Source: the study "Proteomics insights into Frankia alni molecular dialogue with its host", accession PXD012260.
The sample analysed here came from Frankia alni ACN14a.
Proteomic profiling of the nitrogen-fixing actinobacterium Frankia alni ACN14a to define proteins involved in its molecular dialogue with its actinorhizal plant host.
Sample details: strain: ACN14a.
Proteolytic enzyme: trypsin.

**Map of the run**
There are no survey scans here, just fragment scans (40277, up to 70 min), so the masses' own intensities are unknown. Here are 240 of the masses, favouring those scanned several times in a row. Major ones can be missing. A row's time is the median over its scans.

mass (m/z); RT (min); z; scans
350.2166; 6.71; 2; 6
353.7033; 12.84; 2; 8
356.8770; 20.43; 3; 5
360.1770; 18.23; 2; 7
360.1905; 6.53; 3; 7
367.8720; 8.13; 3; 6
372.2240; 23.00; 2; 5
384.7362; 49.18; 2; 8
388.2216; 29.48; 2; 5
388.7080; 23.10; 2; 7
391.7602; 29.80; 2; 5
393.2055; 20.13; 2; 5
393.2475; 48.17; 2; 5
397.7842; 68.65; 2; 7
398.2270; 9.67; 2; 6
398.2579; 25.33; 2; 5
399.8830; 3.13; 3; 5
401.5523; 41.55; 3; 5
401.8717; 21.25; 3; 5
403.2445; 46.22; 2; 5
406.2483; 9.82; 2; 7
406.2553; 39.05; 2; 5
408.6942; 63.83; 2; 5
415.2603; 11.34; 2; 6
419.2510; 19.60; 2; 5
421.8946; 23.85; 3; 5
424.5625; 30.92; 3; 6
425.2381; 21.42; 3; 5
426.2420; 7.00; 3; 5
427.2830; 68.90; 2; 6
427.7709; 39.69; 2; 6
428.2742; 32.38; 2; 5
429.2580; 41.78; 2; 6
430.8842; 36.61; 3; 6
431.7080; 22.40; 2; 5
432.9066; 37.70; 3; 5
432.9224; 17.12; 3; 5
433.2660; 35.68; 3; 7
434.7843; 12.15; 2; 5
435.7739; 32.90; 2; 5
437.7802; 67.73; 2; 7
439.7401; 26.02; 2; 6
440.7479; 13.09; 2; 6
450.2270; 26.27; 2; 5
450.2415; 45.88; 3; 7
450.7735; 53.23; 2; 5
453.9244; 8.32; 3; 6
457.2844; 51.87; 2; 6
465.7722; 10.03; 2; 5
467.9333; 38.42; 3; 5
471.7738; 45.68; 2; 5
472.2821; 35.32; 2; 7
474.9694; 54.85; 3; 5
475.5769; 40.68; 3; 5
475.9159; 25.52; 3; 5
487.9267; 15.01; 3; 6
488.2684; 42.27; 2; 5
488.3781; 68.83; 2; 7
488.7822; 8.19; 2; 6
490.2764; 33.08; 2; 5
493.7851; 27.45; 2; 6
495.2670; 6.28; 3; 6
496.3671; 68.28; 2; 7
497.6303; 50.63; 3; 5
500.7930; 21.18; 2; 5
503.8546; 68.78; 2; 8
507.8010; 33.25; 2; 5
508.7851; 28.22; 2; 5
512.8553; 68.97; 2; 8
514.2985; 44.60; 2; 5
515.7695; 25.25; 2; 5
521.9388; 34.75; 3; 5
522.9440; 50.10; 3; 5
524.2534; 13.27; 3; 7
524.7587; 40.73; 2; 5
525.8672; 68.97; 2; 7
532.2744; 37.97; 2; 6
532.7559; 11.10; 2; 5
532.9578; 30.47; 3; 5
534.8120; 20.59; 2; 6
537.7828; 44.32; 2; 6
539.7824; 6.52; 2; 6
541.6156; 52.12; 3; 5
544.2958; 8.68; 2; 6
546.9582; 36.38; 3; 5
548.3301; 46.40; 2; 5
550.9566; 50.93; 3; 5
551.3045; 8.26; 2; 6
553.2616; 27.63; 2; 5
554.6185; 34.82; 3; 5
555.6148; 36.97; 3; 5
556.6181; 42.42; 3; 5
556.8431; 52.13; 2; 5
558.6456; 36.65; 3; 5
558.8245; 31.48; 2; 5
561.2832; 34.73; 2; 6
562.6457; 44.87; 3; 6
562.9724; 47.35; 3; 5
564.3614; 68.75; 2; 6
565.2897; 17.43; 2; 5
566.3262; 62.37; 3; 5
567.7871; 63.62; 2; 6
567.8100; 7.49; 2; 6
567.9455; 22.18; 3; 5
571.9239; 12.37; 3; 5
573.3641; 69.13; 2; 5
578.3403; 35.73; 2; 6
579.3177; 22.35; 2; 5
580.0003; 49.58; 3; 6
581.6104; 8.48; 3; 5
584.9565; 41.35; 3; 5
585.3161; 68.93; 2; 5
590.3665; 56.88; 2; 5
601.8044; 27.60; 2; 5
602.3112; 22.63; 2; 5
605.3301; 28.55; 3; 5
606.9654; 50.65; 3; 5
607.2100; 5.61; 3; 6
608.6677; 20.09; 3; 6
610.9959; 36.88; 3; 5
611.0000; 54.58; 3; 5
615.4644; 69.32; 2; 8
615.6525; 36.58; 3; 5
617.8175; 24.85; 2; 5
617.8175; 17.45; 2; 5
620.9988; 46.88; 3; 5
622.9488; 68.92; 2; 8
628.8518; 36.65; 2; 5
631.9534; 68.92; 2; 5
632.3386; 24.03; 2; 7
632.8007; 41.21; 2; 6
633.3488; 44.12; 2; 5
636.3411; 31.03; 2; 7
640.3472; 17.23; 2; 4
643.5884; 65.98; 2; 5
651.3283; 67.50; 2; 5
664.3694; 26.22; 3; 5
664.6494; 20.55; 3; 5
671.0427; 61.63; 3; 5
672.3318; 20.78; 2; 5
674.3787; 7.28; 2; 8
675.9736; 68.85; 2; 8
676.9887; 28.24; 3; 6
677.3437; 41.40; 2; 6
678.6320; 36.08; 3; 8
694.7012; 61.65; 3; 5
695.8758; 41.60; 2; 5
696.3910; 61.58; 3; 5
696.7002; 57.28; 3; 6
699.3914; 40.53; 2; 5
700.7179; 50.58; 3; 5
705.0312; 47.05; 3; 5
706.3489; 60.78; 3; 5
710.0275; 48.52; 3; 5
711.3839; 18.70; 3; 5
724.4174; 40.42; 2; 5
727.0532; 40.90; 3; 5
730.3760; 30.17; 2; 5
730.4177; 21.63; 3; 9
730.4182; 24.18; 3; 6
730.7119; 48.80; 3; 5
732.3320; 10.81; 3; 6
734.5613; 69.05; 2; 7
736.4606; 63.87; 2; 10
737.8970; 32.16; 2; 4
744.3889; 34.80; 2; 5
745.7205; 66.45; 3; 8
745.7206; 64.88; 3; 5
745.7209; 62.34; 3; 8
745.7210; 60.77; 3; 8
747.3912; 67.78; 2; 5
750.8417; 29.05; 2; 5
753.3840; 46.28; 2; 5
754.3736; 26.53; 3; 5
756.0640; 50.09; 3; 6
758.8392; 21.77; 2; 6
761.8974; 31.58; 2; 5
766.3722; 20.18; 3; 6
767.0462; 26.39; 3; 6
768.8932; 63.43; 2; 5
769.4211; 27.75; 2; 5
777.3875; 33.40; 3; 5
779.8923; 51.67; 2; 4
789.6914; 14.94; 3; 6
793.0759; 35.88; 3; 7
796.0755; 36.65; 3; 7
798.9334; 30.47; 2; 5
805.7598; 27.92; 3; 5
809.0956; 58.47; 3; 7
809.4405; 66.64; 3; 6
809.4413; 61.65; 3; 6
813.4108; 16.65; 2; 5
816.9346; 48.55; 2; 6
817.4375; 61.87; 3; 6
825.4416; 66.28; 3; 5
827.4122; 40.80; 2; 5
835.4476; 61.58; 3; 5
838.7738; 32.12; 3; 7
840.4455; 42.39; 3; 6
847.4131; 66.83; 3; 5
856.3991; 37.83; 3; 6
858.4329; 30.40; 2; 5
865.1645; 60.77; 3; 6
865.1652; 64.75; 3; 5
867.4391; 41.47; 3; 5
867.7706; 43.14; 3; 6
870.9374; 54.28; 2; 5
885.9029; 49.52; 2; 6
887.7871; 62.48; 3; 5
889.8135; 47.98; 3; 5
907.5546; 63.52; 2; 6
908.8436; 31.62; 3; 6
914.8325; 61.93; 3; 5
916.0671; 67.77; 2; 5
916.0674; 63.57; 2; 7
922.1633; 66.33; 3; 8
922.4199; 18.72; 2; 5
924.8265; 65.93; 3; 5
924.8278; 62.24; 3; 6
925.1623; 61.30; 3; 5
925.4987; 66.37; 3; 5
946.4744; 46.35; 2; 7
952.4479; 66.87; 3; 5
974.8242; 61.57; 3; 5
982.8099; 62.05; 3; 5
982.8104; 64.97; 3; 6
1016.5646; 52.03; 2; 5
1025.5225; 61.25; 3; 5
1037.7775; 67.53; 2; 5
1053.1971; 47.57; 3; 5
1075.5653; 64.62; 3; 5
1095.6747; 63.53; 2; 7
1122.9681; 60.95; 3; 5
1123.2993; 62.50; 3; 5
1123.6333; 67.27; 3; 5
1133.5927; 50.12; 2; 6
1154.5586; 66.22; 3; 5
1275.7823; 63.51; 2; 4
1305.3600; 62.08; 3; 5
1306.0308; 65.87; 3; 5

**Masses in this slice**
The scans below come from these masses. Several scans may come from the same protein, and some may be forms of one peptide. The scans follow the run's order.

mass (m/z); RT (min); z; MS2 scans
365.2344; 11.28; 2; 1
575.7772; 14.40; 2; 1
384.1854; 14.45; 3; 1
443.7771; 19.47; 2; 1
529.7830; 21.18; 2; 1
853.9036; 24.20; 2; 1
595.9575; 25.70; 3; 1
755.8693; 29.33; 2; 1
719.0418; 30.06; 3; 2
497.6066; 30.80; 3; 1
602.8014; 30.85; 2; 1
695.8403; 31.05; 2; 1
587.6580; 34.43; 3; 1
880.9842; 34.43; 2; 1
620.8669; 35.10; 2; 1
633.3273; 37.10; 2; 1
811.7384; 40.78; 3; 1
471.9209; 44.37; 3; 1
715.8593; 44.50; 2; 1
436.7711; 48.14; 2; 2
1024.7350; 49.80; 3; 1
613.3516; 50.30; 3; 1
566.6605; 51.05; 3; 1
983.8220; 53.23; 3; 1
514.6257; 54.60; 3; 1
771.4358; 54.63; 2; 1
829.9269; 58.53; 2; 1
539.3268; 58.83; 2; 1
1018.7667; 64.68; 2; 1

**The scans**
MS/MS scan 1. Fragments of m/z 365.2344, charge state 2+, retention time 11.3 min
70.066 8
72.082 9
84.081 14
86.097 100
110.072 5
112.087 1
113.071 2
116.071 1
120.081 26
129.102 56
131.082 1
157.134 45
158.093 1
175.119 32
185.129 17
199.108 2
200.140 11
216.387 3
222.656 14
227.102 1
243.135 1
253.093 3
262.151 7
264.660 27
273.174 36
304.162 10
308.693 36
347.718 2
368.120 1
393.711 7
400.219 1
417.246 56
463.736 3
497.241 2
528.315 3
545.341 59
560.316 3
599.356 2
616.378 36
Proposed peptide: LALASVR - 0.25 / LALAVSR - 0.10
The evidence is split between these peptides.
Peak assignments for the first candidate:
70.066 8 n/a
72.082 9 immonium V
84.081 14 n/a
86.097 100 immonium L/I
110.072 5 n/a
112.087 1 immonium R-17
113.071 2 n/a
116.071 1 n/a
120.081 26 n/a
129.102 56 n/a
131.082 1 n/a
157.134 45 a2
158.093 1 y1-17
175.119 32 y1
185.129 17 b2
199.108 2 n/a
200.140 11 n/a
216.387 3 n/a
222.656 14 n/a
227.102 1 n/a
243.135 1 n/a
253.093 3 n/a
262.151 7 n/a
264.660 27 y5-17(2+)
273.174 36 y5(2+)
304.162 10 n/a
308.693 36 y6(2+)
347.718 2 n/a
368.120 1 n/a
393.711 7 n/a
400.219 1 n/a
417.246 56 n/a
463.736 3 n/a
497.241 2 n/a
528.315 3 y5-17
545.341 59 y5
560.316 3 n/a
599.356 2 y6-17
616.378 36 y6

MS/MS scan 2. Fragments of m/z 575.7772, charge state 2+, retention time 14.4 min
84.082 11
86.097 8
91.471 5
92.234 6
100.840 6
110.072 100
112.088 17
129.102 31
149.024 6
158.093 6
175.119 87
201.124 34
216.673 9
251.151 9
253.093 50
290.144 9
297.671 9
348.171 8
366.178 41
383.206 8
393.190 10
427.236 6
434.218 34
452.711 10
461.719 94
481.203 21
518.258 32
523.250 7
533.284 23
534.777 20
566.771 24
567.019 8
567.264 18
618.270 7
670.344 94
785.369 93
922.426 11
Proposed peptide: DLHDHVMQR - 0.99
Peak assignments:
84.082 11 n/a
86.097 8 immonium L/I
91.471 5 n/a
92.234 6 n/a
100.840 6 n/a
110.072 100 immonium H
112.088 17 immonium R-17
129.102 31 n/a
149.024 6 n/a
158.093 6 y1-17
175.119 87 y1
201.124 34 a2
216.673 9 n/a
251.151 9 int(LH)
253.093 50 int(HD)
290.144 9 n/a
297.671 9 n/a
348.171 8 b3-18
366.178 41 b3
383.206 8 n/a
393.190 10 y6(2+)
427.236 6 n/a
434.218 34 y3
452.711 10 y7-18(2+)
461.719 94 y7(2+)
481.203 21 b4
518.258 32 y8(2+)
523.250 7 n/a
533.284 23 y4
534.777 20 n/a
566.771 24 precursor-18(2+)
567.019 8 n/a
567.264 18 precursor-17(2+)
618.270 7 b5
670.344 94 y5
785.369 93 y6
922.426 11 y7

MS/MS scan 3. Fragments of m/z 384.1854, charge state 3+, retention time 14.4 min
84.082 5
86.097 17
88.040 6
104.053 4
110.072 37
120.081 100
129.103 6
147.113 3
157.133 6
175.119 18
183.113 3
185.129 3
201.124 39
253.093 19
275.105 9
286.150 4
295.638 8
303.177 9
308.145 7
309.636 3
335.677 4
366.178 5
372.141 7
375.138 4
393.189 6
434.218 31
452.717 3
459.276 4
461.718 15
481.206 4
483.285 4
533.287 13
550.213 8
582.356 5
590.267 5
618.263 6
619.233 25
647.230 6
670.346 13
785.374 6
The same neutral mass as scan 2, in a different charge state and at about the same time. Recurring here: that scan's b5, y1, y3, y4, y5, y6, y6(2+) and y7(2+).
Proposed peptide: DLHDHVMQR - 0.99
Peak assignments:
84.082 5 n/a
86.097 17 immonium L/I
88.040 6 a1
104.053 4 immonium M
110.072 37 immonium H
120.081 100 n/a
129.103 6 n/a
147.113 3 n/a
157.133 6 n/a
175.119 18 y1
183.113 3 n/a
185.129 3 n/a
201.124 39 a2
253.093 19 int(HD)
275.105 9 n/a
286.150 4 y2-17
295.638 8 n/a
303.177 9 y2
308.145 7 n/a
309.636 3 b5(2+)
335.677 4 y5(2+)
366.178 5 b3
372.141 7 n/a
375.138 4 n/a
393.189 6 y6(2+)
434.218 31 y3
452.717 3 y7-18(2+)
459.276 4 n/a
461.718 15 y7(2+)
481.206 4 b4
483.285 4 n/a
533.287 13 y4
550.213 8 n/a
582.356 5 n/a
590.267 5 a5
618.263 6 b5
619.233 25 n/a
647.230 6 n/a
670.346 13 y5
785.374 6 y6

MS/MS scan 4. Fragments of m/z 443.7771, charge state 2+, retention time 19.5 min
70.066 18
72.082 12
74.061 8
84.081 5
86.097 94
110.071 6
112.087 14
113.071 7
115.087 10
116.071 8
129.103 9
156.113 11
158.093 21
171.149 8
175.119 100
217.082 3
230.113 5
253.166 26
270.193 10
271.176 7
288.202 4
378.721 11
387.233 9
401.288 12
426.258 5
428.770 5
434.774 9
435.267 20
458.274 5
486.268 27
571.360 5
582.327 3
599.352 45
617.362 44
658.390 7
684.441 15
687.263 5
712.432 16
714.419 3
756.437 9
Proposed peptide: IRSELIR - 0.80 / LRESLLR - 0.15
The evidence is split between these peptides.
Peak assignments for the first candidate:
70.066 18 n/a
72.082 12 n/a
74.061 8 n/a
84.081 5 n/a
86.097 94 immonium L/I
110.071 6 n/a
112.087 14 immonium R-17
113.071 7 n/a
115.087 10 n/a
116.071 8 n/a
129.103 9 n/a
156.113 11 n/a
158.093 21 y1-17
171.149 8 n/a
175.119 100 y1
217.082 3 int(SE)
230.113 5 n/a
253.166 26 b2-17
270.193 10 b2
271.176 7 y2-17
288.202 4 y2
378.721 11 y6-17(2+)
387.233 9 y6(2+)
401.288 12 y3
426.258 5 n/a
428.770 5 n/a
434.774 9 precursor-18(2+)
435.267 20 precursor-17(2+)
458.274 5 a4
486.268 27 b4
571.360 5 a5
582.327 3 b5-17
599.352 45 b5
617.362 44 y5
658.390 7 n/a
684.441 15 a6
687.263 5 n/a
712.432 16 b6
714.419 3 n/a
756.437 9 y6-17

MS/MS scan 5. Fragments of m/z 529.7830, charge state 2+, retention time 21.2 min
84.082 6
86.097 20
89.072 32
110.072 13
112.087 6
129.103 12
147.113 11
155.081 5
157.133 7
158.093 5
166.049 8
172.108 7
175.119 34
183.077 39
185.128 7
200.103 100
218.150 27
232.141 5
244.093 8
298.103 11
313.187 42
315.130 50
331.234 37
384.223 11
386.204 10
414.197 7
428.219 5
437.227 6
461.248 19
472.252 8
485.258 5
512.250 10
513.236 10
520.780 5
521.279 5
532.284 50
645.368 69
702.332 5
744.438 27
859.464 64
Proposed peptide: AQDVLATQGR - 0.99
Peak assignments:
84.082 6 n/a
86.097 20 immonium L/I
89.072 32 n/a
110.072 13 n/a
112.087 6 immonium R-17
129.103 12 n/a
147.113 11 n/a
155.081 5 n/a
157.133 7 int(LA-28)
158.093 5 y1-17
166.049 8 n/a
172.108 7 a2
175.119 34 y1
183.077 39 b2-17
185.128 7 int(LA)
200.103 100 b2
218.150 27 n/a
232.141 5 y2
244.093 8 int(QD)
298.103 11 b3-17
313.187 42 n/a
315.130 50 b3
331.234 37 n/a
384.223 11 n/a
386.204 10 a4
414.197 7 b4
428.219 5 n/a
437.227 6 n/a
461.248 19 y4
472.252 8 n/a
485.258 5 y9-18(2+)
512.250 10 n/a
513.236 10 n/a
520.780 5 precursor-18(2+)
521.279 5 precursor-18(2+) M+1
532.284 50 y5
645.368 69 y6
702.332 5 n/a
744.438 27 y7
859.464 64 y8

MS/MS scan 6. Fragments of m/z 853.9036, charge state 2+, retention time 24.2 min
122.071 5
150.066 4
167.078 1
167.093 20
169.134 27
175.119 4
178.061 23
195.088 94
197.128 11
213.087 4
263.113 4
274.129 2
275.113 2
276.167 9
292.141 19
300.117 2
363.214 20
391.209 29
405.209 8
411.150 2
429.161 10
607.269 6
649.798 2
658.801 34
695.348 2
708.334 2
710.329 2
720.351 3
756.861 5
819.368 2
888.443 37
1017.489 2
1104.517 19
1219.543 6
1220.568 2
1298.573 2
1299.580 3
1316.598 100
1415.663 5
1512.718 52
Proposed peptide: GHPVPDSEPAISDETR - 0.99
Peak assignments:
122.071 5 n/a
150.066 4 n/a
167.078 1 n/a
167.093 20 a2
169.134 27 int(PV-28)
175.119 4 y1
178.061 23 n/a
195.088 94 b2
197.128 11 int(PV)
213.087 4 int(PD)
263.113 4 n/a
274.129 2 b3-18
275.113 2 n/a
276.167 9 y2
292.141 19 b3
300.117 2 int(PDS)
363.214 20 a4
391.209 29 b4
405.209 8 y3
411.150 2 n/a
429.161 10 int(PDSE)
607.269 6 y5
649.798 2 y12-18(2+)
658.801 34 y12(2+)
695.348 2 n/a
708.334 2 y13(2+)
710.329 2 n/a
720.351 3 y6
756.861 5 y14(2+)
819.368 2 b8
888.443 37 y8
1017.489 2 y9
1104.517 19 y10
1219.543 6 y11
1220.568 2 n/a
1298.573 2 n/a
1299.580 3 y12-17
1316.598 100 y12
1415.663 5 y13
1512.718 52 y14

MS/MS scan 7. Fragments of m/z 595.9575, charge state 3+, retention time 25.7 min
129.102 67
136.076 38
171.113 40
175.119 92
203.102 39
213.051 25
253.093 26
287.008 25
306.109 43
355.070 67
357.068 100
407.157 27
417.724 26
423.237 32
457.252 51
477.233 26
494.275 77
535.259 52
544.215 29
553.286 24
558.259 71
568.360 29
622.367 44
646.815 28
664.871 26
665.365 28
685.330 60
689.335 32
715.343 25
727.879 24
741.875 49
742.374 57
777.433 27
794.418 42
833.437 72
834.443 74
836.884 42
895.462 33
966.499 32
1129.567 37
Proposed peptide: LGADHYYATGDKATFR - 0.99
Peak assignments:
129.102 67 n/a
136.076 38 immonium Y
171.113 40 b2
175.119 92 y1
203.102 39 n/a
213.051 25 n/a
253.093 26 n/a
287.008 25 n/a
306.109 43 n/a
355.070 67 n/a
357.068 100 n/a
407.157 27 n/a
417.724 26 n/a
423.237 32 y3
457.252 51 n/a
477.233 26 n/a
494.275 77 y4
535.259 52 n/a
544.215 29 n/a
553.286 24 n/a
558.259 71 y15(3+)
568.360 29 n/a
622.367 44 y5
646.815 28 y11(2+)
664.871 26 n/a
665.365 28 n/a
685.330 60 n/a
689.335 32 n/a
715.343 25 y12(2+)
727.879 24 n/a
741.875 49 n/a
742.374 57 n/a
777.433 27 n/a
794.418 42 y7
833.437 72 n/a
834.443 74 n/a
836.884 42 y15(2+)
895.462 33 y8
966.499 32 y9
1129.567 37 y10

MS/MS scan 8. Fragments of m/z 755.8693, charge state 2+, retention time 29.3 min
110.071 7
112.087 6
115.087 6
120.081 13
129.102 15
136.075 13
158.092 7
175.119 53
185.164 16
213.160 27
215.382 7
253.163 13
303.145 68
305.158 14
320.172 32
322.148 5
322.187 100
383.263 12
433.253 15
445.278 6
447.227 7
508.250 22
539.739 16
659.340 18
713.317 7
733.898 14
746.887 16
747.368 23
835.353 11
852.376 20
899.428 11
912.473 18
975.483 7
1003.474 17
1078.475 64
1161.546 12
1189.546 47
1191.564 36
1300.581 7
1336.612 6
Proposed peptide: YRIPESQEGEFR - 0.99
Peak assignments:
110.071 7 n/a
112.087 6 immonium R-17
115.087 6 n/a
120.081 13 immonium F
129.102 15 n/a
136.075 13 immonium Y
158.092 7 y1-17
175.119 53 y1
185.164 16 n/a
213.160 27 n/a
215.382 7 n/a
253.163 13 n/a
303.145 68 b2-17
305.158 14 y2-17
320.172 32 b2
322.148 5 n/a
322.187 100 y2
383.263 12 n/a
433.253 15 b3
445.278 6 n/a
447.227 7 n/a
508.250 22 y4
539.739 16 y9(2+)
659.340 18 b5
713.317 7 n/a
733.898 14 n/a
746.887 16 n/a
747.368 23 precursor-17(2+)
835.353 11 y7-17
852.376 20 y7
899.428 11 n/a
912.473 18 n/a
975.483 7 a8
1003.474 17 b8
1078.475 64 y9
1161.546 12 a10
1189.546 47 b10
1191.564 36 y10
1300.581 7 n/a
1336.612 6 b11

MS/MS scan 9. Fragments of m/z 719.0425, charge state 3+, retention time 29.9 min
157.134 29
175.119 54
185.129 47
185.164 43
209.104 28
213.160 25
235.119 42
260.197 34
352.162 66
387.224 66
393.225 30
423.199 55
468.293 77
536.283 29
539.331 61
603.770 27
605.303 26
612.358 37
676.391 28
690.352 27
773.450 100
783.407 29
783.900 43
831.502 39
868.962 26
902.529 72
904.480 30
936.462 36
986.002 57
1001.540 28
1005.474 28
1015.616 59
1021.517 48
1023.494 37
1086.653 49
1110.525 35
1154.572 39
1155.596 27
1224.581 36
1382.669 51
Proposed peptide: IAVENSRPDATPMPHAPVPR - 0.99
Peak assignments:
157.134 29 a2
175.119 54 y1
185.129 47 b2
185.164 43 n/a
209.104 28 int(HA)
213.160 25 n/a
235.119 42 int(PH)
260.197 34 n/a
352.162 66 n/a
387.224 66 y7(2+)
393.225 30 n/a
423.199 55 n/a
468.293 77 y4
536.283 29 n/a
539.331 61 y5
603.770 27 n/a
605.303 26 n/a
612.358 37 n/a
676.391 28 y6
690.352 27 n/a
773.450 100 y7
783.407 29 n/a
783.900 43 n/a
831.502 39 n/a
868.962 26 n/a
902.529 72 n/a
904.480 30 y8
936.462 36 y17(2+)
986.002 57 y18(2+)
1001.540 28 y9
1005.474 28 n/a
1015.616 59 n/a
1021.517 48 y19(2+)
1023.494 37 n/a
1086.653 49 n/a
1110.525 35 n/a
1154.572 39 b11
1155.596 27 y11-18
1224.581 36 n/a
1382.669 51 b13
Probable co-eluting peptide: VDHALATGNTVVLK (2+, m/z 719.41): 260.20 is y2 | 352.16 is b3 | 423.20 is b4 | 536.28 is b5 | 902.53 is y9 | 1015.62 is y10 | 1086.65 is y11

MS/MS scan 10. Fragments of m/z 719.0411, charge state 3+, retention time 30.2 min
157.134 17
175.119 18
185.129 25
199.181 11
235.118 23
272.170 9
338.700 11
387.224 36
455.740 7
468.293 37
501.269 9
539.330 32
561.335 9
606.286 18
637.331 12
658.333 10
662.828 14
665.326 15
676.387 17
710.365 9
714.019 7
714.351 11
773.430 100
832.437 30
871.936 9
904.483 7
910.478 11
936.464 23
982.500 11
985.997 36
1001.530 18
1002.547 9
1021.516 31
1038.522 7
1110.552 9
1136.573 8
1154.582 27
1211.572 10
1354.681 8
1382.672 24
The same precursor as scan 9 and at about the same time. Shared peaks include that scan's y5, y6, y7(2+), y8, y9, y17(2+), y18(2+) and y19(2+).
Proposed peptide: IAVENSRPDATPMPHAPVPR - 0.99
Peak assignments:
157.134 17 a2
175.119 18 y1
185.129 25 b2
199.181 11 n/a
235.118 23 int(PH)
272.170 9 y2
338.700 11 y6(2+)
387.224 36 y7(2+)
455.740 7 n/a
468.293 37 y4
501.269 9 y9(2+)
539.330 32 y5
561.335 9 n/a
606.286 18 n/a
637.331 12 n/a
658.333 10 n/a
662.828 14 n/a
665.326 15 n/a
676.387 17 y6
710.365 9 n/a
714.019 7 n/a
714.351 11 n/a
773.430 100 n/a
832.437 30 n/a
871.936 9 y16(2+)
904.483 7 y8
910.478 11 n/a
936.464 23 y17(2+)
982.500 11 b9
985.997 36 y18(2+)
1001.530 18 y9
1002.547 9 n/a
1021.516 31 y19(2+)
1038.522 7 n/a
1110.552 9 n/a
1136.573 8 b11-18
1154.582 27 b11
1211.572 10 n/a
1354.681 8 a13
1382.672 24 b13

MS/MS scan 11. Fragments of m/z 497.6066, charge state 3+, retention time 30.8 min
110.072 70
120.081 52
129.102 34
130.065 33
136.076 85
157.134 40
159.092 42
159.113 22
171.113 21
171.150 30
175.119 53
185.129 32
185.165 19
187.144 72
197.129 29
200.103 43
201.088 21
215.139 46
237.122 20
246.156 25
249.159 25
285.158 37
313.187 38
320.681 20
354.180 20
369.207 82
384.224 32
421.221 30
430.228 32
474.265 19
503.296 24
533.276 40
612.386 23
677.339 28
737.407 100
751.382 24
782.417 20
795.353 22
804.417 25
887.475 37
Proposed peptide: LAQLGAAEPHLTNR - 0.99
Peak assignments:
110.072 70 immonium H
120.081 52 n/a
129.102 34 n/a
130.065 33 n/a
136.076 85 n/a
157.134 40 a2
159.092 42 n/a
159.113 22 n/a
171.113 21 n/a
171.150 30 n/a
175.119 53 y1
185.129 32 b2
185.165 19 n/a
187.144 72 n/a
197.129 29 n/a
200.103 43 int(GAA)
201.088 21 n/a
215.139 46 n/a
237.122 20 n/a
246.156 25 n/a
249.159 25 n/a
285.158 37 n/a
313.187 38 b3
320.681 20 y5(2+)
354.180 20 n/a
369.207 82 y6(2+)
384.224 32 n/a
421.221 30 n/a
430.228 32 n/a
474.265 19 n/a
503.296 24 y4
533.276 40 y10(2+)
612.386 23 n/a
677.339 28 n/a
737.407 100 y6
751.382 24 n/a
782.417 20 n/a
795.353 22 n/a
804.417 25 n/a
887.475 37 n/a

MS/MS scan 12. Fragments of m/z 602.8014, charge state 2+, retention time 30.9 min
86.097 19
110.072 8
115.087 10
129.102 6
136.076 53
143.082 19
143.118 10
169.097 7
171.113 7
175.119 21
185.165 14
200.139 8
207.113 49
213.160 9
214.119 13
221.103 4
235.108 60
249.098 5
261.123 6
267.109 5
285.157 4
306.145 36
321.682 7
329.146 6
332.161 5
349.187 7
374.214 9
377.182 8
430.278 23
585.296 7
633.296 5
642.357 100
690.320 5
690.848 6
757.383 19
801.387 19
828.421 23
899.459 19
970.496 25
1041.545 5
Proposed peptide: YAAAADPDALAR - 0.99
Peak assignments:
86.097 19 immonium L/I
110.072 8 n/a
115.087 10 int(AA-28)
129.102 6 n/a
136.076 53 immonium Y
143.082 19 int(AA)
143.118 10 n/a
169.097 7 n/a
171.113 7 n/a
175.119 21 y1
185.165 14 n/a
200.139 8 n/a
207.113 49 a2
213.160 9 n/a
214.119 13 int(AAA)
221.103 4 n/a
235.108 60 b2
249.098 5 n/a
261.123 6 n/a
267.109 5 n/a
285.157 4 int(AAAA)
306.145 36 b3
321.682 7 y6(2+)
329.146 6 int(AAAD)
332.161 5 n/a
349.187 7 a4
374.214 9 n/a
377.182 8 b4
430.278 23 y4
585.296 7 n/a
633.296 5 n/a
642.357 100 y6
690.320 5 n/a
690.848 6 n/a
757.383 19 y7
801.387 19 n/a
828.421 23 y8
899.459 19 y9
970.496 25 y10
1041.545 5 n/a

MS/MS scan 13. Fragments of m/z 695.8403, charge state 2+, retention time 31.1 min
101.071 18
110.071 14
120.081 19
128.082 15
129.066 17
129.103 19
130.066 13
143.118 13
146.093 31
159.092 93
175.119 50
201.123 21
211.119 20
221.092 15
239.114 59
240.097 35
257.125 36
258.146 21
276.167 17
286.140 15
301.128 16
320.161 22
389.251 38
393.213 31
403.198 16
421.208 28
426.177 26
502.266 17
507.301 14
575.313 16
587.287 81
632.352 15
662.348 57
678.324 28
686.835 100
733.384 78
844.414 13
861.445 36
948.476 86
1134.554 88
Proposed peptide: QQWSQASADITR - 0.99
Peak assignments:
101.071 18 a1
110.071 14 n/a
120.081 19 n/a
128.082 15 n/a
129.066 17 n/a
129.103 19 n/a
130.066 13 n/a
143.118 13 n/a
146.093 31 n/a
159.092 93 immonium W
175.119 50 y1
201.123 21 n/a
211.119 20 n/a
221.092 15 n/a
239.114 59 b2-18
240.097 35 b2-17
257.125 36 b2
258.146 21 n/a
276.167 17 y2
286.140 15 n/a
301.128 16 n/a
320.161 22 n/a
389.251 38 y3
393.213 31 n/a
403.198 16 n/a
421.208 28 n/a
426.177 26 b3-17
502.266 17 n/a
507.301 14 n/a
575.313 16 y5
587.287 81 n/a
632.352 15 n/a
662.348 57 y6
678.324 28 n/a
686.835 100 precursor-18(2+)
733.384 78 y7
844.414 13 y8-17
861.445 36 y8
948.476 86 y9
1134.554 88 y10

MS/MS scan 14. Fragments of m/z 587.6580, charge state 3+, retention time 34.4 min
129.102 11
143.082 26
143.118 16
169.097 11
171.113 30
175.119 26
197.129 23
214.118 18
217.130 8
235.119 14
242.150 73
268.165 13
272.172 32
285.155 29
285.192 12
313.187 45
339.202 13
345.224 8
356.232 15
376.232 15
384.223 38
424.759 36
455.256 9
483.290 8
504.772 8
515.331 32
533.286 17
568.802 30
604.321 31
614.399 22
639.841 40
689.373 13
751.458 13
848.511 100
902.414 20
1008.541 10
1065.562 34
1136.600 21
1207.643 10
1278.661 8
Proposed peptide: AAVAAVAAAGC[Carbamidomethyl]PHVAVVAR - 0.99
Peak assignments:
129.102 11 n/a
143.082 26 b2
143.118 16 int(AV-28)
169.097 11 n/a
171.113 30 int(AV)
175.119 26 y1
197.129 23 n/a
214.118 18 int(AAA)
217.130 8 n/a
235.119 14 int(PH)
242.150 73 b3
268.165 13 n/a
272.172 32 n/a
285.155 29 n/a
285.192 12 a4
313.187 45 b4
339.202 13 n/a
345.224 8 y3
356.232 15 a5
376.232 15 y7(2+)
384.223 38 b5
424.759 36 y8(2+)
455.256 9 n/a
483.290 8 b6
504.772 8 y9(2+)
515.331 32 y5
533.286 17 y10(2+)
568.802 30 y11(2+)
604.321 31 y12(2+)
614.399 22 y6
639.841 40 y13(2+)
689.373 13 y14(2+)
751.458 13 y7
848.511 100 y8
902.414 20 n/a
1008.541 10 y9
1065.562 34 y10
1136.600 21 y11
1207.643 10 y12
1278.661 8 n/a

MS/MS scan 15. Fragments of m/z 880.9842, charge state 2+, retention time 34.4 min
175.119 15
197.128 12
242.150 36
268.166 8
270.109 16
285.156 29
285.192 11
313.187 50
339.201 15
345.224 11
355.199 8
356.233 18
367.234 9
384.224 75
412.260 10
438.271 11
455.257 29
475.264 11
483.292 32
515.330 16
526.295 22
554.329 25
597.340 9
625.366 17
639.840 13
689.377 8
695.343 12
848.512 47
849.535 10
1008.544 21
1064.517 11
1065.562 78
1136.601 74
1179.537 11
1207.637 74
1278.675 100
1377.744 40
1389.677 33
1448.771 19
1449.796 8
The same neutral mass as scan 14, in a different charge state and at about the same time. The peaks in common include that scan's y5, y8, y9, y10, y11, y12, y13(2+) and y14(2+).
Proposed peptide: AAVAAVAAAGC[Carbamidomethyl]PHVAVVAR - 0.99
Peak assignments:
175.119 15 y1
197.128 12 n/a
242.150 36 b3
268.166 8 n/a
270.109 16 n/a
285.156 29 n/a
285.192 11 a4
313.187 50 b4
339.201 15 n/a
345.224 11 y3
355.199 8 n/a
356.233 18 n/a
367.234 9 n/a
384.224 75 b5
412.260 10 n/a
438.271 11 n/a
455.257 29 n/a
475.264 11 n/a
483.292 32 b6
515.330 16 y5
526.295 22 n/a
554.329 25 b7
597.340 9 n/a
625.366 17 b8
639.840 13 y13(2+)
689.377 8 y14(2+)
695.343 12 n/a
848.512 47 y8
849.535 10 n/a
1008.544 21 y9
1064.517 11 n/a
1065.562 78 y10
1136.601 74 y11
1179.537 11 n/a
1207.637 74 y12
1278.675 100 y13
1377.744 40 y14
1389.677 33 n/a
1448.771 19 y15
1449.796 8 n/a
Probable co-eluting peptide: SANTPLDC[Carbamidomethyl]TQTVSVGGR (2+, m/z 881.92): 475.26 is y5 | 1064.52 is y10 | 1179.54 is y11 | 1389.68 is y13

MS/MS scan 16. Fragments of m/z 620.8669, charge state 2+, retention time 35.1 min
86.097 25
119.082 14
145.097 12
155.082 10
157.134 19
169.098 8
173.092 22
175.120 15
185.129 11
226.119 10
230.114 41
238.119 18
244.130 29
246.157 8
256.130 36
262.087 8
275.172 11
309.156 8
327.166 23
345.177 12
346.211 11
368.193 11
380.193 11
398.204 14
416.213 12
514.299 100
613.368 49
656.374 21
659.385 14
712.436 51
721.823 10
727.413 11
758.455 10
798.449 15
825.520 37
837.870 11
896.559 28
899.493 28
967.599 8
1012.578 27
Proposed peptide: ATTAALVVPAAGAK - 0.99
Peak assignments:
86.097 25 immonium L/I
119.082 14 n/a
145.097 12 a2
155.082 10 b2-18
157.134 19 int(AL-28)
169.098 8 int(PA)
173.092 22 b2
175.120 15 n/a
185.129 11 int(AL)
226.119 10 int(TAA-18)
230.114 41 n/a
238.119 18 n/a
244.130 29 int(TAA)
246.157 8 n/a
256.130 36 b3-18
262.087 8 n/a
275.172 11 y3
309.156 8 n/a
327.166 23 b4-18
345.177 12 b4
346.211 11 y4
368.193 11 int(PAAGA)
380.193 11 n/a
398.204 14 b5-18
416.213 12 b5
514.299 100 y6
613.368 49 y7
656.374 21 n/a
659.385 14 n/a
712.436 51 y8
721.823 10 n/a
727.413 11 n/a
758.455 10 n/a
798.449 15 n/a
825.520 37 y9
837.870 11 n/a
896.559 28 y10
899.493 28 n/a
967.599 8 y11
1012.578 27 n/a
Probable co-eluting peptide: TQLTAAPLAEAR (2+, m/z 621.35): 175.12 is y1 | 230.11 is b2 | 246.16 is y2 | 656.37 is y6 | 727.41 is y7 | 798.45 is y8 | 899.49 is y9 | 1012.58 is y10

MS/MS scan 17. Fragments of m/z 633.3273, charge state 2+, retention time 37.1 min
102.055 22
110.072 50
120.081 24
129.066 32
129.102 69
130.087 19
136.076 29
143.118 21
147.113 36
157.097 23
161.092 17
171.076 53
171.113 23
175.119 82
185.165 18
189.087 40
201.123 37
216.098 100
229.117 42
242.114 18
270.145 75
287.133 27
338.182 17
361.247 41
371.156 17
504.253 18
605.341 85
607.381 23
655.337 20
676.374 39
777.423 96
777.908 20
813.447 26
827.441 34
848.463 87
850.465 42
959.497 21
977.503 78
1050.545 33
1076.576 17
Proposed peptide: STVEATAPFVSR at M+1 - 0.90
Peak assignments:
102.055 22 immonium E
110.072 50 n/a
120.081 24 immonium F
129.066 32 n/a
129.102 69 n/a
130.087 19 n/a
136.076 29 n/a
143.118 21 n/a
147.113 36 n/a
157.097 23 n/a
161.092 17 a2
171.076 53 b2-18
171.113 23 n/a
175.119 82 y1
185.165 18 n/a
189.087 40 b2
201.123 37 int(TV)
216.098 100 n/a
229.117 42 int(VE)
242.114 18 n/a
270.145 75 b3-18
287.133 27 n/a
338.182 17 n/a
361.247 41 n/a
371.156 17 n/a
504.253 18 n/a
605.341 85 y5
607.381 23 n/a
655.337 20 n/a
676.374 39 y6
777.423 96 y7
777.908 20 n/a
813.447 26 n/a
827.441 34 n/a
848.463 87 y8
850.465 42 n/a
959.497 21 y9-18
977.503 78 y9
1050.545 33 n/a
1076.576 17 y10

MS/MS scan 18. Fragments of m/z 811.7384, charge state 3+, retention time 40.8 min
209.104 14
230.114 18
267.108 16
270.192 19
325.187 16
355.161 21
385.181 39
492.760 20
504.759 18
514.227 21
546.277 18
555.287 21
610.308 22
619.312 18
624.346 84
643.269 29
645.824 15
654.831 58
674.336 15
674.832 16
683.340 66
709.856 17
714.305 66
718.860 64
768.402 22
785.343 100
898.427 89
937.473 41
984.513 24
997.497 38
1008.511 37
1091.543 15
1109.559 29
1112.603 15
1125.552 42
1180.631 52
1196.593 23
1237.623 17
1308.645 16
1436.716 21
Proposed peptide: RLPEQPSEATQAGAVIAAEETQH - 0.99
Peak assignments:
209.104 14 n/a
230.114 18 int(TQ)
267.108 16 y2-17
270.192 19 b2
325.187 16 n/a
355.161 21 int(PEQ)
385.181 39 y3
492.760 20 n/a
504.759 18 b9(2+)
514.227 21 y4
546.277 18 b10-18(2+)
555.287 21 b10(2+)
610.308 22 b11-18(2+)
619.312 18 b11(2+)
624.346 84 b5
643.269 29 y5
645.824 15 b12-18(2+)
654.831 58 b12(2+)
674.336 15 b13-18(2+)
674.832 16 b13-17(2+)
683.340 66 b13(2+)
709.856 17 b14-18(2+)
714.305 66 y6
718.860 64 b14(2+)
768.402 22 b15(2+)
785.343 100 y7
898.427 89 y8
937.473 41 b8
984.513 24 n/a
997.497 38 y9
1008.511 37 b9
1091.543 15 b10-18
1109.559 29 b10
1112.603 15 n/a
1125.552 42 y11
1180.631 52 n/a
1196.593 23 y12
1237.623 17 b11
1308.645 16 b12
1436.716 21 b14

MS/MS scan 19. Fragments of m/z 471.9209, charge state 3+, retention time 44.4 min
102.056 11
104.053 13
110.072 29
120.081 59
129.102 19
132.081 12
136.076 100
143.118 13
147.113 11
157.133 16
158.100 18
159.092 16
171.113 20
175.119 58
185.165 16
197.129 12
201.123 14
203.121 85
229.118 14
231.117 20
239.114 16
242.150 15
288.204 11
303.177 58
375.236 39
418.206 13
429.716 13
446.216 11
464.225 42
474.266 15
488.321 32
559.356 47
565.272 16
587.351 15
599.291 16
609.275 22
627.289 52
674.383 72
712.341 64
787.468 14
Proposed peptide: HTGPAYLDALSIR - 0.99
Peak assignments:
102.056 11 n/a
104.053 13 n/a
110.072 29 immonium H
120.081 59 n/a
129.102 19 n/a
132.081 12 n/a
136.076 100 immonium Y
143.118 13 n/a
147.113 11 n/a
157.133 16 n/a
158.100 18 n/a
159.092 16 n/a
171.113 20 n/a
175.119 58 y1
185.165 16 n/a
197.129 12 n/a
201.123 14 int(LS)
203.121 85 n/a
229.118 14 int(LD)
231.117 20 n/a
239.114 16 b2
242.150 15 n/a
288.204 11 y2
303.177 58 n/a
375.236 39 y3
418.206 13 n/a
429.716 13 n/a
446.216 11 b5-18
464.225 42 b5
474.266 15 n/a
488.321 32 y4
559.356 47 y5
565.272 16 n/a
587.351 15 n/a
599.291 16 a6
609.275 22 b6-18
627.289 52 b6
674.383 72 y6
712.341 64 n/a
787.468 14 y7

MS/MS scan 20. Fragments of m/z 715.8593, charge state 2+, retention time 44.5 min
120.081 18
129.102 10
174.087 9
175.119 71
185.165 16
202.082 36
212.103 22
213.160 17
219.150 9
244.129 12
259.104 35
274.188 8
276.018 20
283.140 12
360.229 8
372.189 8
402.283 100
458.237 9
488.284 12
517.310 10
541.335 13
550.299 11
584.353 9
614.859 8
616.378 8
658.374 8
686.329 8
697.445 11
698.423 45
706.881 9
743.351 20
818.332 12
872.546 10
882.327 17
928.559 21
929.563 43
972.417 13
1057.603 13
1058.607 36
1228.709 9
Proposed peptide: IVFVNDGPMPADR - 0.99
Peak assignments:
120.081 18 immonium F
129.102 10 n/a
174.087 9 n/a
175.119 71 y1
185.165 16 a2
202.082 36 n/a
212.103 22 n/a
213.160 17 b2
219.150 9 n/a
244.129 12 n/a
259.104 35 n/a
274.188 8 n/a
276.018 20 n/a
283.140 12 n/a
360.229 8 b3
372.189 8 n/a
402.283 100 n/a
458.237 9 y4
488.284 12 n/a
517.310 10 n/a
541.335 13 n/a
550.299 11 n/a
584.353 9 n/a
614.859 8 n/a
616.378 8 n/a
658.374 8 n/a
686.329 8 y6
697.445 11 n/a
698.423 45 n/a
706.881 9 n/a
743.351 20 y7
818.332 12 n/a
872.546 10 n/a
882.327 17 n/a
928.559 21 n/a
929.563 43 n/a
972.417 13 y9
1057.603 13 n/a
1058.607 36 n/a
1228.709 9 n/a

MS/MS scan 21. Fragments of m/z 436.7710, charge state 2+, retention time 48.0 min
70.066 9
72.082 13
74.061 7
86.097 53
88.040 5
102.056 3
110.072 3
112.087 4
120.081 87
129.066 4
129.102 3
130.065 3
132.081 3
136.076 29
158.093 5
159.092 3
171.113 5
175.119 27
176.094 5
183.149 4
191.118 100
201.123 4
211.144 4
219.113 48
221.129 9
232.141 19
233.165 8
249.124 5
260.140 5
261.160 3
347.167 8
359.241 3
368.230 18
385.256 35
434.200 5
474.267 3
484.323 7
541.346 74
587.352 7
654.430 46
Proposed peptide: AFLGVPIR - 0.99
Peak assignments:
70.066 9 immonium P
72.082 13 immonium V
74.061 7 n/a
86.097 53 immonium L/I
88.040 5 n/a
102.056 3 n/a
110.072 3 n/a
112.087 4 immonium R-17
120.081 87 immonium F
129.066 4 n/a
129.102 3 n/a
130.065 3 n/a
132.081 3 n/a
136.076 29 n/a
158.093 5 y1-17
159.092 3 n/a
171.113 5 int(LG)
175.119 27 y1
176.094 5 n/a
183.149 4 int(PI-28)
191.118 100 a2
201.123 4 n/a
211.144 4 int(PI)
219.113 48 b2
221.129 9 n/a
232.141 19 n/a
233.165 8 int(FL-28)
249.124 5 n/a
260.140 5 n/a
261.160 3 int(FL)
347.167 8 n/a
359.241 3 n/a
368.230 18 y3-17
385.256 35 y3
434.200 5 n/a
474.267 3 n/a
484.323 7 y4
541.346 74 y5
587.352 7 n/a
654.430 46 y6

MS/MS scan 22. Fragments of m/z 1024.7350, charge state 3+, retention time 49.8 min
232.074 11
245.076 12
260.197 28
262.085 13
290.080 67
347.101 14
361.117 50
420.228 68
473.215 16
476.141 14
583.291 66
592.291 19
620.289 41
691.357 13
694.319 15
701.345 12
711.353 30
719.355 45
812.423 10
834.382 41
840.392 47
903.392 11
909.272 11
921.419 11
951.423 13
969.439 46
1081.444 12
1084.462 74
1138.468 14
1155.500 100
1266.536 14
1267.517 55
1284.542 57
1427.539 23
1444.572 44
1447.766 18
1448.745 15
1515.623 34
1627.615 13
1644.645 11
Proposed peptide: VGVGC[Carbamidomethyl]FVDSC[Carbamidomethyl]GEC[Carbamidomethyl]EAC[Carbamidomethyl]EADEEQYC[Carbamidomethyl]LK at M+1 - 0.99
Peak assignments:
232.074 11 int(AC[Carbamidomethyl])
245.076 12 int(DE)
260.197 28 y2
262.085 13 int(EC[Carbamidomethyl]-28)
290.080 67 int(EC[Carbamidomethyl])
347.101 14 int(C[Carbamidomethyl]GE)
361.117 50 int(C[Carbamidomethyl]EA)
420.228 68 y3
473.215 16 b5
476.141 14 int(GEC[Carbamidomethyl]E)
583.291 66 y4
592.291 19 a6
620.289 41 b6
691.357 13 a7
694.319 15 y5-17
701.345 12 b7-18
711.353 30 y5
719.355 45 b7
812.423 10 n/a
834.382 41 b8
840.392 47 y6
903.392 11 n/a
909.272 11 n/a
921.419 11 b9
951.423 13 y7-18
969.439 46 y7
1081.444 12 b10
1084.462 74 y8
1138.468 14 b11
1155.500 100 y9
1266.536 14 y10-18
1267.517 55 b12
1284.542 57 y10
1427.539 23 b13
1444.572 44 y11
1447.766 18 n/a
1448.745 15 n/a
1515.623 34 y12
1627.615 13 b15
1644.645 11 y13

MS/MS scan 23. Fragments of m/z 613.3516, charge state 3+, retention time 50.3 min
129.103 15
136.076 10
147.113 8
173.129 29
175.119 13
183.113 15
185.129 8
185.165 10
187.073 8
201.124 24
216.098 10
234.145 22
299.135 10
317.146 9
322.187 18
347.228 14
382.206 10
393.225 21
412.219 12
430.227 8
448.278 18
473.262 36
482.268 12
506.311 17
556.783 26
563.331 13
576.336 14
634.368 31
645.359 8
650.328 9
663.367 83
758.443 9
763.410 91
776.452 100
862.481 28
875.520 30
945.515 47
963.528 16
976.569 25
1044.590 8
Proposed peptide: IAHALGAEVTVLSQTLSK - 0.99
Peak assignments:
129.103 15 y1-18
136.076 10 n/a
147.113 8 y1
173.129 29 int(VT-28)
175.119 13 n/a
183.113 15 int(VT-18)
185.129 8 b2
185.165 10 n/a
187.073 8 n/a
201.124 24 int(VT)
216.098 10 int(SQ)
234.145 22 y2
299.135 10 int(SQT-18)
317.146 9 int(SQT)
322.187 18 b3
347.228 14 y3
382.206 10 b8(2+)
393.225 21 b4
412.219 12 n/a
430.227 8 int(LSQT)
448.278 18 y4
473.262 36 b10-18(2+)
482.268 12 b10(2+)
506.311 17 b5
556.783 26 n/a
563.331 13 b6
576.336 14 y5
634.368 31 b7
645.359 8 y6-18
650.328 9 n/a
663.367 83 y6
758.443 9 y7-18
763.410 91 b8
776.452 100 y7
862.481 28 b9
875.520 30 y8
945.515 47 b10-18
963.528 16 b10
976.569 25 y9
1044.590 8 b11-18

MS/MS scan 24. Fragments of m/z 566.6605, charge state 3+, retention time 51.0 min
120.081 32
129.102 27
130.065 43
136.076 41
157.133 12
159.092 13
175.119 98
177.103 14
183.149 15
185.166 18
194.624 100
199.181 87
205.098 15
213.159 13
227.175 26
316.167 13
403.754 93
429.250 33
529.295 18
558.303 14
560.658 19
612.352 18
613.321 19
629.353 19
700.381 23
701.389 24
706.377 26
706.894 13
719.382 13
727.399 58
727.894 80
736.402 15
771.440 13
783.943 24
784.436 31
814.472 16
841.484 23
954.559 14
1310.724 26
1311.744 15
Proposed peptide: LLTEIRDLLAGDGRR - 0.90
Peak assignments:
120.081 32 n/a
129.102 27 n/a
130.065 43 n/a
136.076 41 n/a
157.133 12 n/a
159.092 13 n/a
175.119 98 y1
177.103 14 n/a
183.149 15 n/a
185.166 18 n/a
194.624 100 y3(2+)
199.181 87 a2
205.098 15 n/a
213.159 13 n/a
227.175 26 b2
316.167 13 y6(2+)
403.754 93 n/a
429.250 33 y8(2+)
529.295 18 n/a
558.303 14 n/a
560.658 19 precursor-18(3+)
612.352 18 y11-18(2+)
613.321 19 y6-18
629.353 19 n/a
700.381 23 n/a
701.389 24 n/a
706.377 26 n/a
706.894 13 n/a
719.382 13 n/a
727.399 58 y13-18(2+)
727.894 80 y13-17(2+)
736.402 15 y13(2+)
771.440 13 n/a
783.943 24 y14-18(2+)
784.436 31 y14-17(2+)
814.472 16 n/a
841.484 23 b7
954.559 14 b8
1310.724 26 b12
1311.744 15 n/a

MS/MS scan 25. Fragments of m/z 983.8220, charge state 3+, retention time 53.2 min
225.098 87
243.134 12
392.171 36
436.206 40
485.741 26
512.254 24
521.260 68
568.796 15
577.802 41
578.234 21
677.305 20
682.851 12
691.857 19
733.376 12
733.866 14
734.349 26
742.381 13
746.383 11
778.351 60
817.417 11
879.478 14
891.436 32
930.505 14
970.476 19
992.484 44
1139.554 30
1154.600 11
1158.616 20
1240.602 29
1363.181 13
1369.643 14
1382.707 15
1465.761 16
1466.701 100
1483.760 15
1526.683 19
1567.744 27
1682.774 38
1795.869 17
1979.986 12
Proposed peptide: HSPESPVHVALIDTPETFTITVADC[Carbamidomethyl]GR - 0.99
Peak assignments:
225.098 87 b2
243.134 12 n/a
392.171 36 y3
436.206 40 b8(2+)
485.741 26 b9(2+)
512.254 24 b10-18(2+)
521.260 68 b10(2+)
568.796 15 b11-18(2+)
577.802 41 b11(2+)
578.234 21 y5
677.305 20 y6
682.851 12 b13-18(2+)
691.857 19 b13(2+)
733.376 12 b14-18(2+)
733.866 14 n/a
734.349 26 b7
742.381 13 b14(2+)
746.383 11 n/a
778.351 60 y7
817.417 11 n/a
879.478 14 n/a
891.436 32 y8
930.505 14 n/a
970.476 19 b9
992.484 44 y9
1139.554 30 y10
1154.600 11 b11
1158.616 20 n/a
1240.602 29 y11
1363.181 13 y25(2+)
1369.643 14 y12
1382.707 15 b13
1465.761 16 n/a
1466.701 100 y13
1483.760 15 b14
1526.683 19 n/a
1567.744 27 y14
1682.774 38 y15
1795.869 17 y16
1979.986 12 y18

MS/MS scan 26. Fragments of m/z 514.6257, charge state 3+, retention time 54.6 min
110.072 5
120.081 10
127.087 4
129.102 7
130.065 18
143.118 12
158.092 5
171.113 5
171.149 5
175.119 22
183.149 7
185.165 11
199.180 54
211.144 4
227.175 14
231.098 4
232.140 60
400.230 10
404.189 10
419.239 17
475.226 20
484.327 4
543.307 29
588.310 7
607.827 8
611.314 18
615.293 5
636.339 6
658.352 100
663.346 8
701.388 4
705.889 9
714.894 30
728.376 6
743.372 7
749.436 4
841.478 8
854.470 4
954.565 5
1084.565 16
Relative to scan 24, the neutral mass is about 156.10 Da lighter. Recurring here: scan 24's b2, b7, b8 and y1. Shifted by that mass, divided by the ion's charge: that scan's y13(2+) to 658.35 (y12(2+) here).
Proposed peptide: LLTEIRDLLAGDGR - 0.99
Peak assignments:
110.072 5 n/a
120.081 10 n/a
127.087 4 n/a
129.102 7 n/a
130.065 18 n/a
143.118 12 n/a
158.092 5 y1-17
171.113 5 n/a
171.149 5 n/a
175.119 22 y1
183.149 7 n/a
185.165 11 n/a
199.180 54 a2
211.144 4 n/a
227.175 14 b2
231.098 4 int(TE)
232.140 60 y2
400.230 10 n/a
404.189 10 y4
419.239 17 n/a
475.226 20 y5
484.327 4 n/a
543.307 29 y10(2+)
588.310 7 y6
607.827 8 y11(2+)
611.314 18 n/a
615.293 5 n/a
636.339 6 n/a
658.352 100 y12(2+)
663.346 8 n/a
701.388 4 y7
705.889 9 y13-18(2+)
714.894 30 y13(2+)
728.376 6 n/a
743.372 7 n/a
749.436 4 n/a
841.478 8 b7
854.470 4 n/a
954.565 5 b8
1084.565 16 n/a

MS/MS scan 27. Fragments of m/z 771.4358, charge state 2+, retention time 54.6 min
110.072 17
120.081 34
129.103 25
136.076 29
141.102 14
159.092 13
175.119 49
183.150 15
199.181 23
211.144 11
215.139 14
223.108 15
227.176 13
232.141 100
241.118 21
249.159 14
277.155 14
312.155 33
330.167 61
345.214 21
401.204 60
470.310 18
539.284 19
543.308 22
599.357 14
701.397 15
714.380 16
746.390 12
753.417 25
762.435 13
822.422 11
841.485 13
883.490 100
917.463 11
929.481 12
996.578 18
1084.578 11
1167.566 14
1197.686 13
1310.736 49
Same neutral mass as scan 26, at another charge and at about the same time. Recurring here: that scan's b2, b7, y1, y2, y7 and y10(2+).
Proposed peptide: LLTEIRDLLAGDGR - 0.90
Peak assignments:
110.072 17 n/a
120.081 34 n/a
129.103 25 n/a
136.076 29 n/a
141.102 14 n/a
159.092 13 n/a
175.119 49 y1
183.150 15 n/a
199.181 23 a2
211.144 11 n/a
215.139 14 n/a
223.108 15 n/a
227.176 13 b2
232.141 100 y2
241.118 21 n/a
249.159 14 n/a
277.155 14 n/a
312.155 33 n/a
330.167 61 n/a
345.214 21 n/a
401.204 60 n/a
470.310 18 n/a
539.284 19 n/a
543.308 22 y10(2+)
599.357 14 n/a
701.397 15 y7
714.380 16 n/a
746.390 12 n/a
753.417 25 n/a
762.435 13 precursor-18(2+)
822.422 11 n/a
841.485 13 b7
883.490 100 n/a
917.463 11 n/a
929.481 12 n/a
996.578 18 n/a
1084.578 11 n/a
1167.566 14 n/a
1197.686 13 n/a
1310.736 49 b12

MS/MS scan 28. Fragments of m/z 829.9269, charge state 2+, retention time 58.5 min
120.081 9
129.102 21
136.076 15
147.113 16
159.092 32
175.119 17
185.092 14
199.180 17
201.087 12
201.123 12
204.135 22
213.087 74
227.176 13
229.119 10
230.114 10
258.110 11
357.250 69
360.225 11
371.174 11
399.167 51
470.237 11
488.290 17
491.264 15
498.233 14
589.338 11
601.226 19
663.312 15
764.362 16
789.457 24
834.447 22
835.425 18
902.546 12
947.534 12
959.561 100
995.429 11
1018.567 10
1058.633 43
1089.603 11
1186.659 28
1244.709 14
Proposed peptide: SDPDWVGLSLTMPLK - 0.99
Peak assignments:
120.081 9 n/a
129.102 21 y1-18
136.076 15 n/a
147.113 16 y1
159.092 32 immonium W
175.119 17 n/a
185.092 14 int(DP-28)
199.180 17 n/a
201.087 12 n/a
201.123 12 int(LS)
204.135 22 n/a
213.087 74 int(DP)
227.176 13 n/a
229.119 10 n/a
230.114 10 n/a
258.110 11 n/a
357.250 69 y3
360.225 11 n/a
371.174 11 n/a
399.167 51 int(PDW)
470.237 11 n/a
488.290 17 y4
491.264 15 n/a
498.233 14 int(PDWV)
589.338 11 y5
601.226 19 b5
663.312 15 n/a
764.362 16 n/a
789.457 24 y7
834.447 22 n/a
835.425 18 n/a
902.546 12 y8
947.534 12 n/a
959.561 100 y9
995.429 11 n/a
1018.567 10 n/a
1058.633 43 y10
1089.603 11 n/a
1186.659 28 n/a
1244.709 14 y11
Probable co-eluting peptide: AEGVDPAAIGAALAEFR (2+, m/z 829.43): 175.12 is y1 | 201.09 is b2 | 258.11 is b3 | 834.45 is y8 | 947.53 is y9 | 1018.57 is y10 | 1089.60 is y11 | 1186.66 is y12

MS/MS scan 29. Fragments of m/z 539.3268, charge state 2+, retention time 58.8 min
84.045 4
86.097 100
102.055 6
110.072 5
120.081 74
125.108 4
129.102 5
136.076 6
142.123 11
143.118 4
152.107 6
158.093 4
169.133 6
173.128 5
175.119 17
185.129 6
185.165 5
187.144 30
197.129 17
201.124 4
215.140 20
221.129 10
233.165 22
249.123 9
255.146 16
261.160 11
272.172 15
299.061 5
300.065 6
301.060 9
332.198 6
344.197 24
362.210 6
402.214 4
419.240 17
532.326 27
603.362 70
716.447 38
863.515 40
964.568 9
Proposed peptide: LTFLALFPR - 0.99
Peak assignments:
84.045 4 n/a
86.097 100 immonium L/I
102.055 6 n/a
110.072 5 n/a
120.081 74 immonium F
125.108 4 n/a
129.102 5 n/a
136.076 6 n/a
142.123 11 n/a
143.118 4 n/a
152.107 6 n/a
158.093 4 y1-17
169.133 6 n/a
173.128 5 n/a
175.119 17 y1
185.129 6 int(LA)
185.165 5 n/a
187.144 30 a2
197.129 17 b2-18
201.124 4 n/a
215.140 20 b2
221.129 10 int(TF-28)
233.165 22 int(FL-28)
249.123 9 int(TF)
255.146 16 y2-17
261.160 11 int(FL)
272.172 15 y2
299.061 5 n/a
300.065 6 n/a
301.060 9 n/a
332.198 6 int(FLA)
344.197 24 b3-18
362.210 6 b3
402.214 4 y3-17
419.240 17 y3
532.326 27 y4
603.362 70 y5
716.447 38 y6
863.515 40 y7
964.568 9 y8

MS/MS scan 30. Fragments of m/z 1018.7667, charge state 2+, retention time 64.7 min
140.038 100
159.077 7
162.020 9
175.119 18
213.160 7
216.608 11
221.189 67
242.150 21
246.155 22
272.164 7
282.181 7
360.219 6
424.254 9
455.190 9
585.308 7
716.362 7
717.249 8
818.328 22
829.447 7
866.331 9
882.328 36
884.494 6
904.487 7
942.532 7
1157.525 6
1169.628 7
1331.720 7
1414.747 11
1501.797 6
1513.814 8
Proposed peptide: no confident match

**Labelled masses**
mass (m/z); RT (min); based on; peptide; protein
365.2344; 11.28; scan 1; LALASVR (only a guess); Maltokinase (Q0RDE3), if the peptide is right
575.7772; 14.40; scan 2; DLHDHVMQR; Two-component sensor (Q0RGJ8)
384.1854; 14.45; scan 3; DLHDHVMQR; Two-component sensor (Q0RGJ8)
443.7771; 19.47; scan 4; IRSELIR (uncertain); DNA binding protein (Q0RN42), if the peptide is right
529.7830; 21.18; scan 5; AQDVLATQGR; Two-component sensor (Q0RGJ8)
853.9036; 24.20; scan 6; GHPVPDSEPAISDETR; mscL
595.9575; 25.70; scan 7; LGADHYYATGDKATFR; adhA
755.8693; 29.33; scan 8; YRIPESQEGEFR; ABM domain-containing protein (Q0RMX4)
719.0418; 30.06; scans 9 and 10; IAVENSRPDATPMPHAPVPR; ABM domain-containing protein (Q0RMX4)
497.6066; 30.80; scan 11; LAQLGAAEPHLTNR; Peptidase M48 domain-containing protein (Q0RJ28)
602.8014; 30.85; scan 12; YAAAADPDALAR; Peptidase M48 domain-containing protein (Q0RJ28)
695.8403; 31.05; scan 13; QQWSQASADITR; Two-component sensor (Q0RGJ8)
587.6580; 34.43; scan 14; AAVAAVAAAGC[Carbamidomethyl]PHVAVVAR; aroE
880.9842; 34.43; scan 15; AAVAAVAAAGC[Carbamidomethyl]PHVAVVAR; aroE
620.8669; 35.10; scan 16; ATTAALVVPAAGAK; adhA
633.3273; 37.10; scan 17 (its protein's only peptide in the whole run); STVEATAPFVSR at M+1; FAD-binding PCMH-type domain-containing protein (Q0RUK8) (rests on one peptide)
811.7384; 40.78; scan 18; RLPEQPSEATQAGAVIAAEETQH; mscL
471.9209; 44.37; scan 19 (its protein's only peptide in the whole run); HTGPAYLDALSIR; ABC transporter dipeptide/oligopeptide binding protein (Q0RHE1) (rests on one peptide)
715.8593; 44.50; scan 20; IVFVNDGPMPADR; Uncharacterized protein (Q0RPT4)
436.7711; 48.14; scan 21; AFLGVPIR; Two-component sensor (Q0RGJ8)
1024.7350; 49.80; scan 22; VGVGC[Carbamidomethyl]FVDSC[Carbamidomethyl]GEC[Carbamidomethyl]EAC[Carbamidomethyl]EADEEQYC[Carbamidomethyl]LK at M+1; adhA
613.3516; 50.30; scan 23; IAHALGAEVTVLSQTLSK; adhA
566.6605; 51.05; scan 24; LLTEIRDLLAGDGRR; mscL
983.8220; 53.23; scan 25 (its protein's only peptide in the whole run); HSPESPVHVALIDTPETFTITVADC[Carbamidomethyl]GR; Anti-sigma factor (Q0RBI7) (rests on one peptide)
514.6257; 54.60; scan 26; LLTEIRDLLAGDGR; mscL
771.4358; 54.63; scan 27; LLTEIRDLLAGDGR; mscL
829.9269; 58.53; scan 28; SDPDWVGLSLTMPLK; aroE
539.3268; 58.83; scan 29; LTFLALFPR; DAGKc domain-containing protein (Q0RCX1)
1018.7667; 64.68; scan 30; unknown; -

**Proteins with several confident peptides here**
- Scans 2, 3, 5, 13 and 21: 4 peptides of Two-component sensor (FRAAL4748, Q0RGJ8). These scans cover residues 52-61, 168-175, 227-238 and 401-409 of its 589 residues.
- Scans 6, 18, 24, 26 and 27: 4 peptides of Large-conductance mechanosensitive channel (mscL, Q0RGA4). These scans cover residues 112-164 of its 164 residues.
- Scans 7, 16, 22 and 23: 4 peptides of alcohol dehydrogenase (NADP(+)) (adhA, Q0RJ18). These scans cover residues 2-15, 85-110, 193-210 and 217-232 of its 349 residues.
- Scans 8, 9 and 10: 2 peptides of ABM domain-containing protein (FRAAL2473, Q0RMX4). These scans cover residues 8-19 and 226-245 of its 256 residues.
- Scans 11 and 12: 2 peptides of Peptidase M48 domain-containing protein (FRAAL3843, Q0RJ28). These scans cover residues 246-259 and 266-277 of its 481 residues.
- Scans 14, 15 and 28: 2 peptides of Shikimate 5-dehydrogenase (aroE, Q0RF68). These scans cover residues 47-61 and 129-147 of its 287 residues.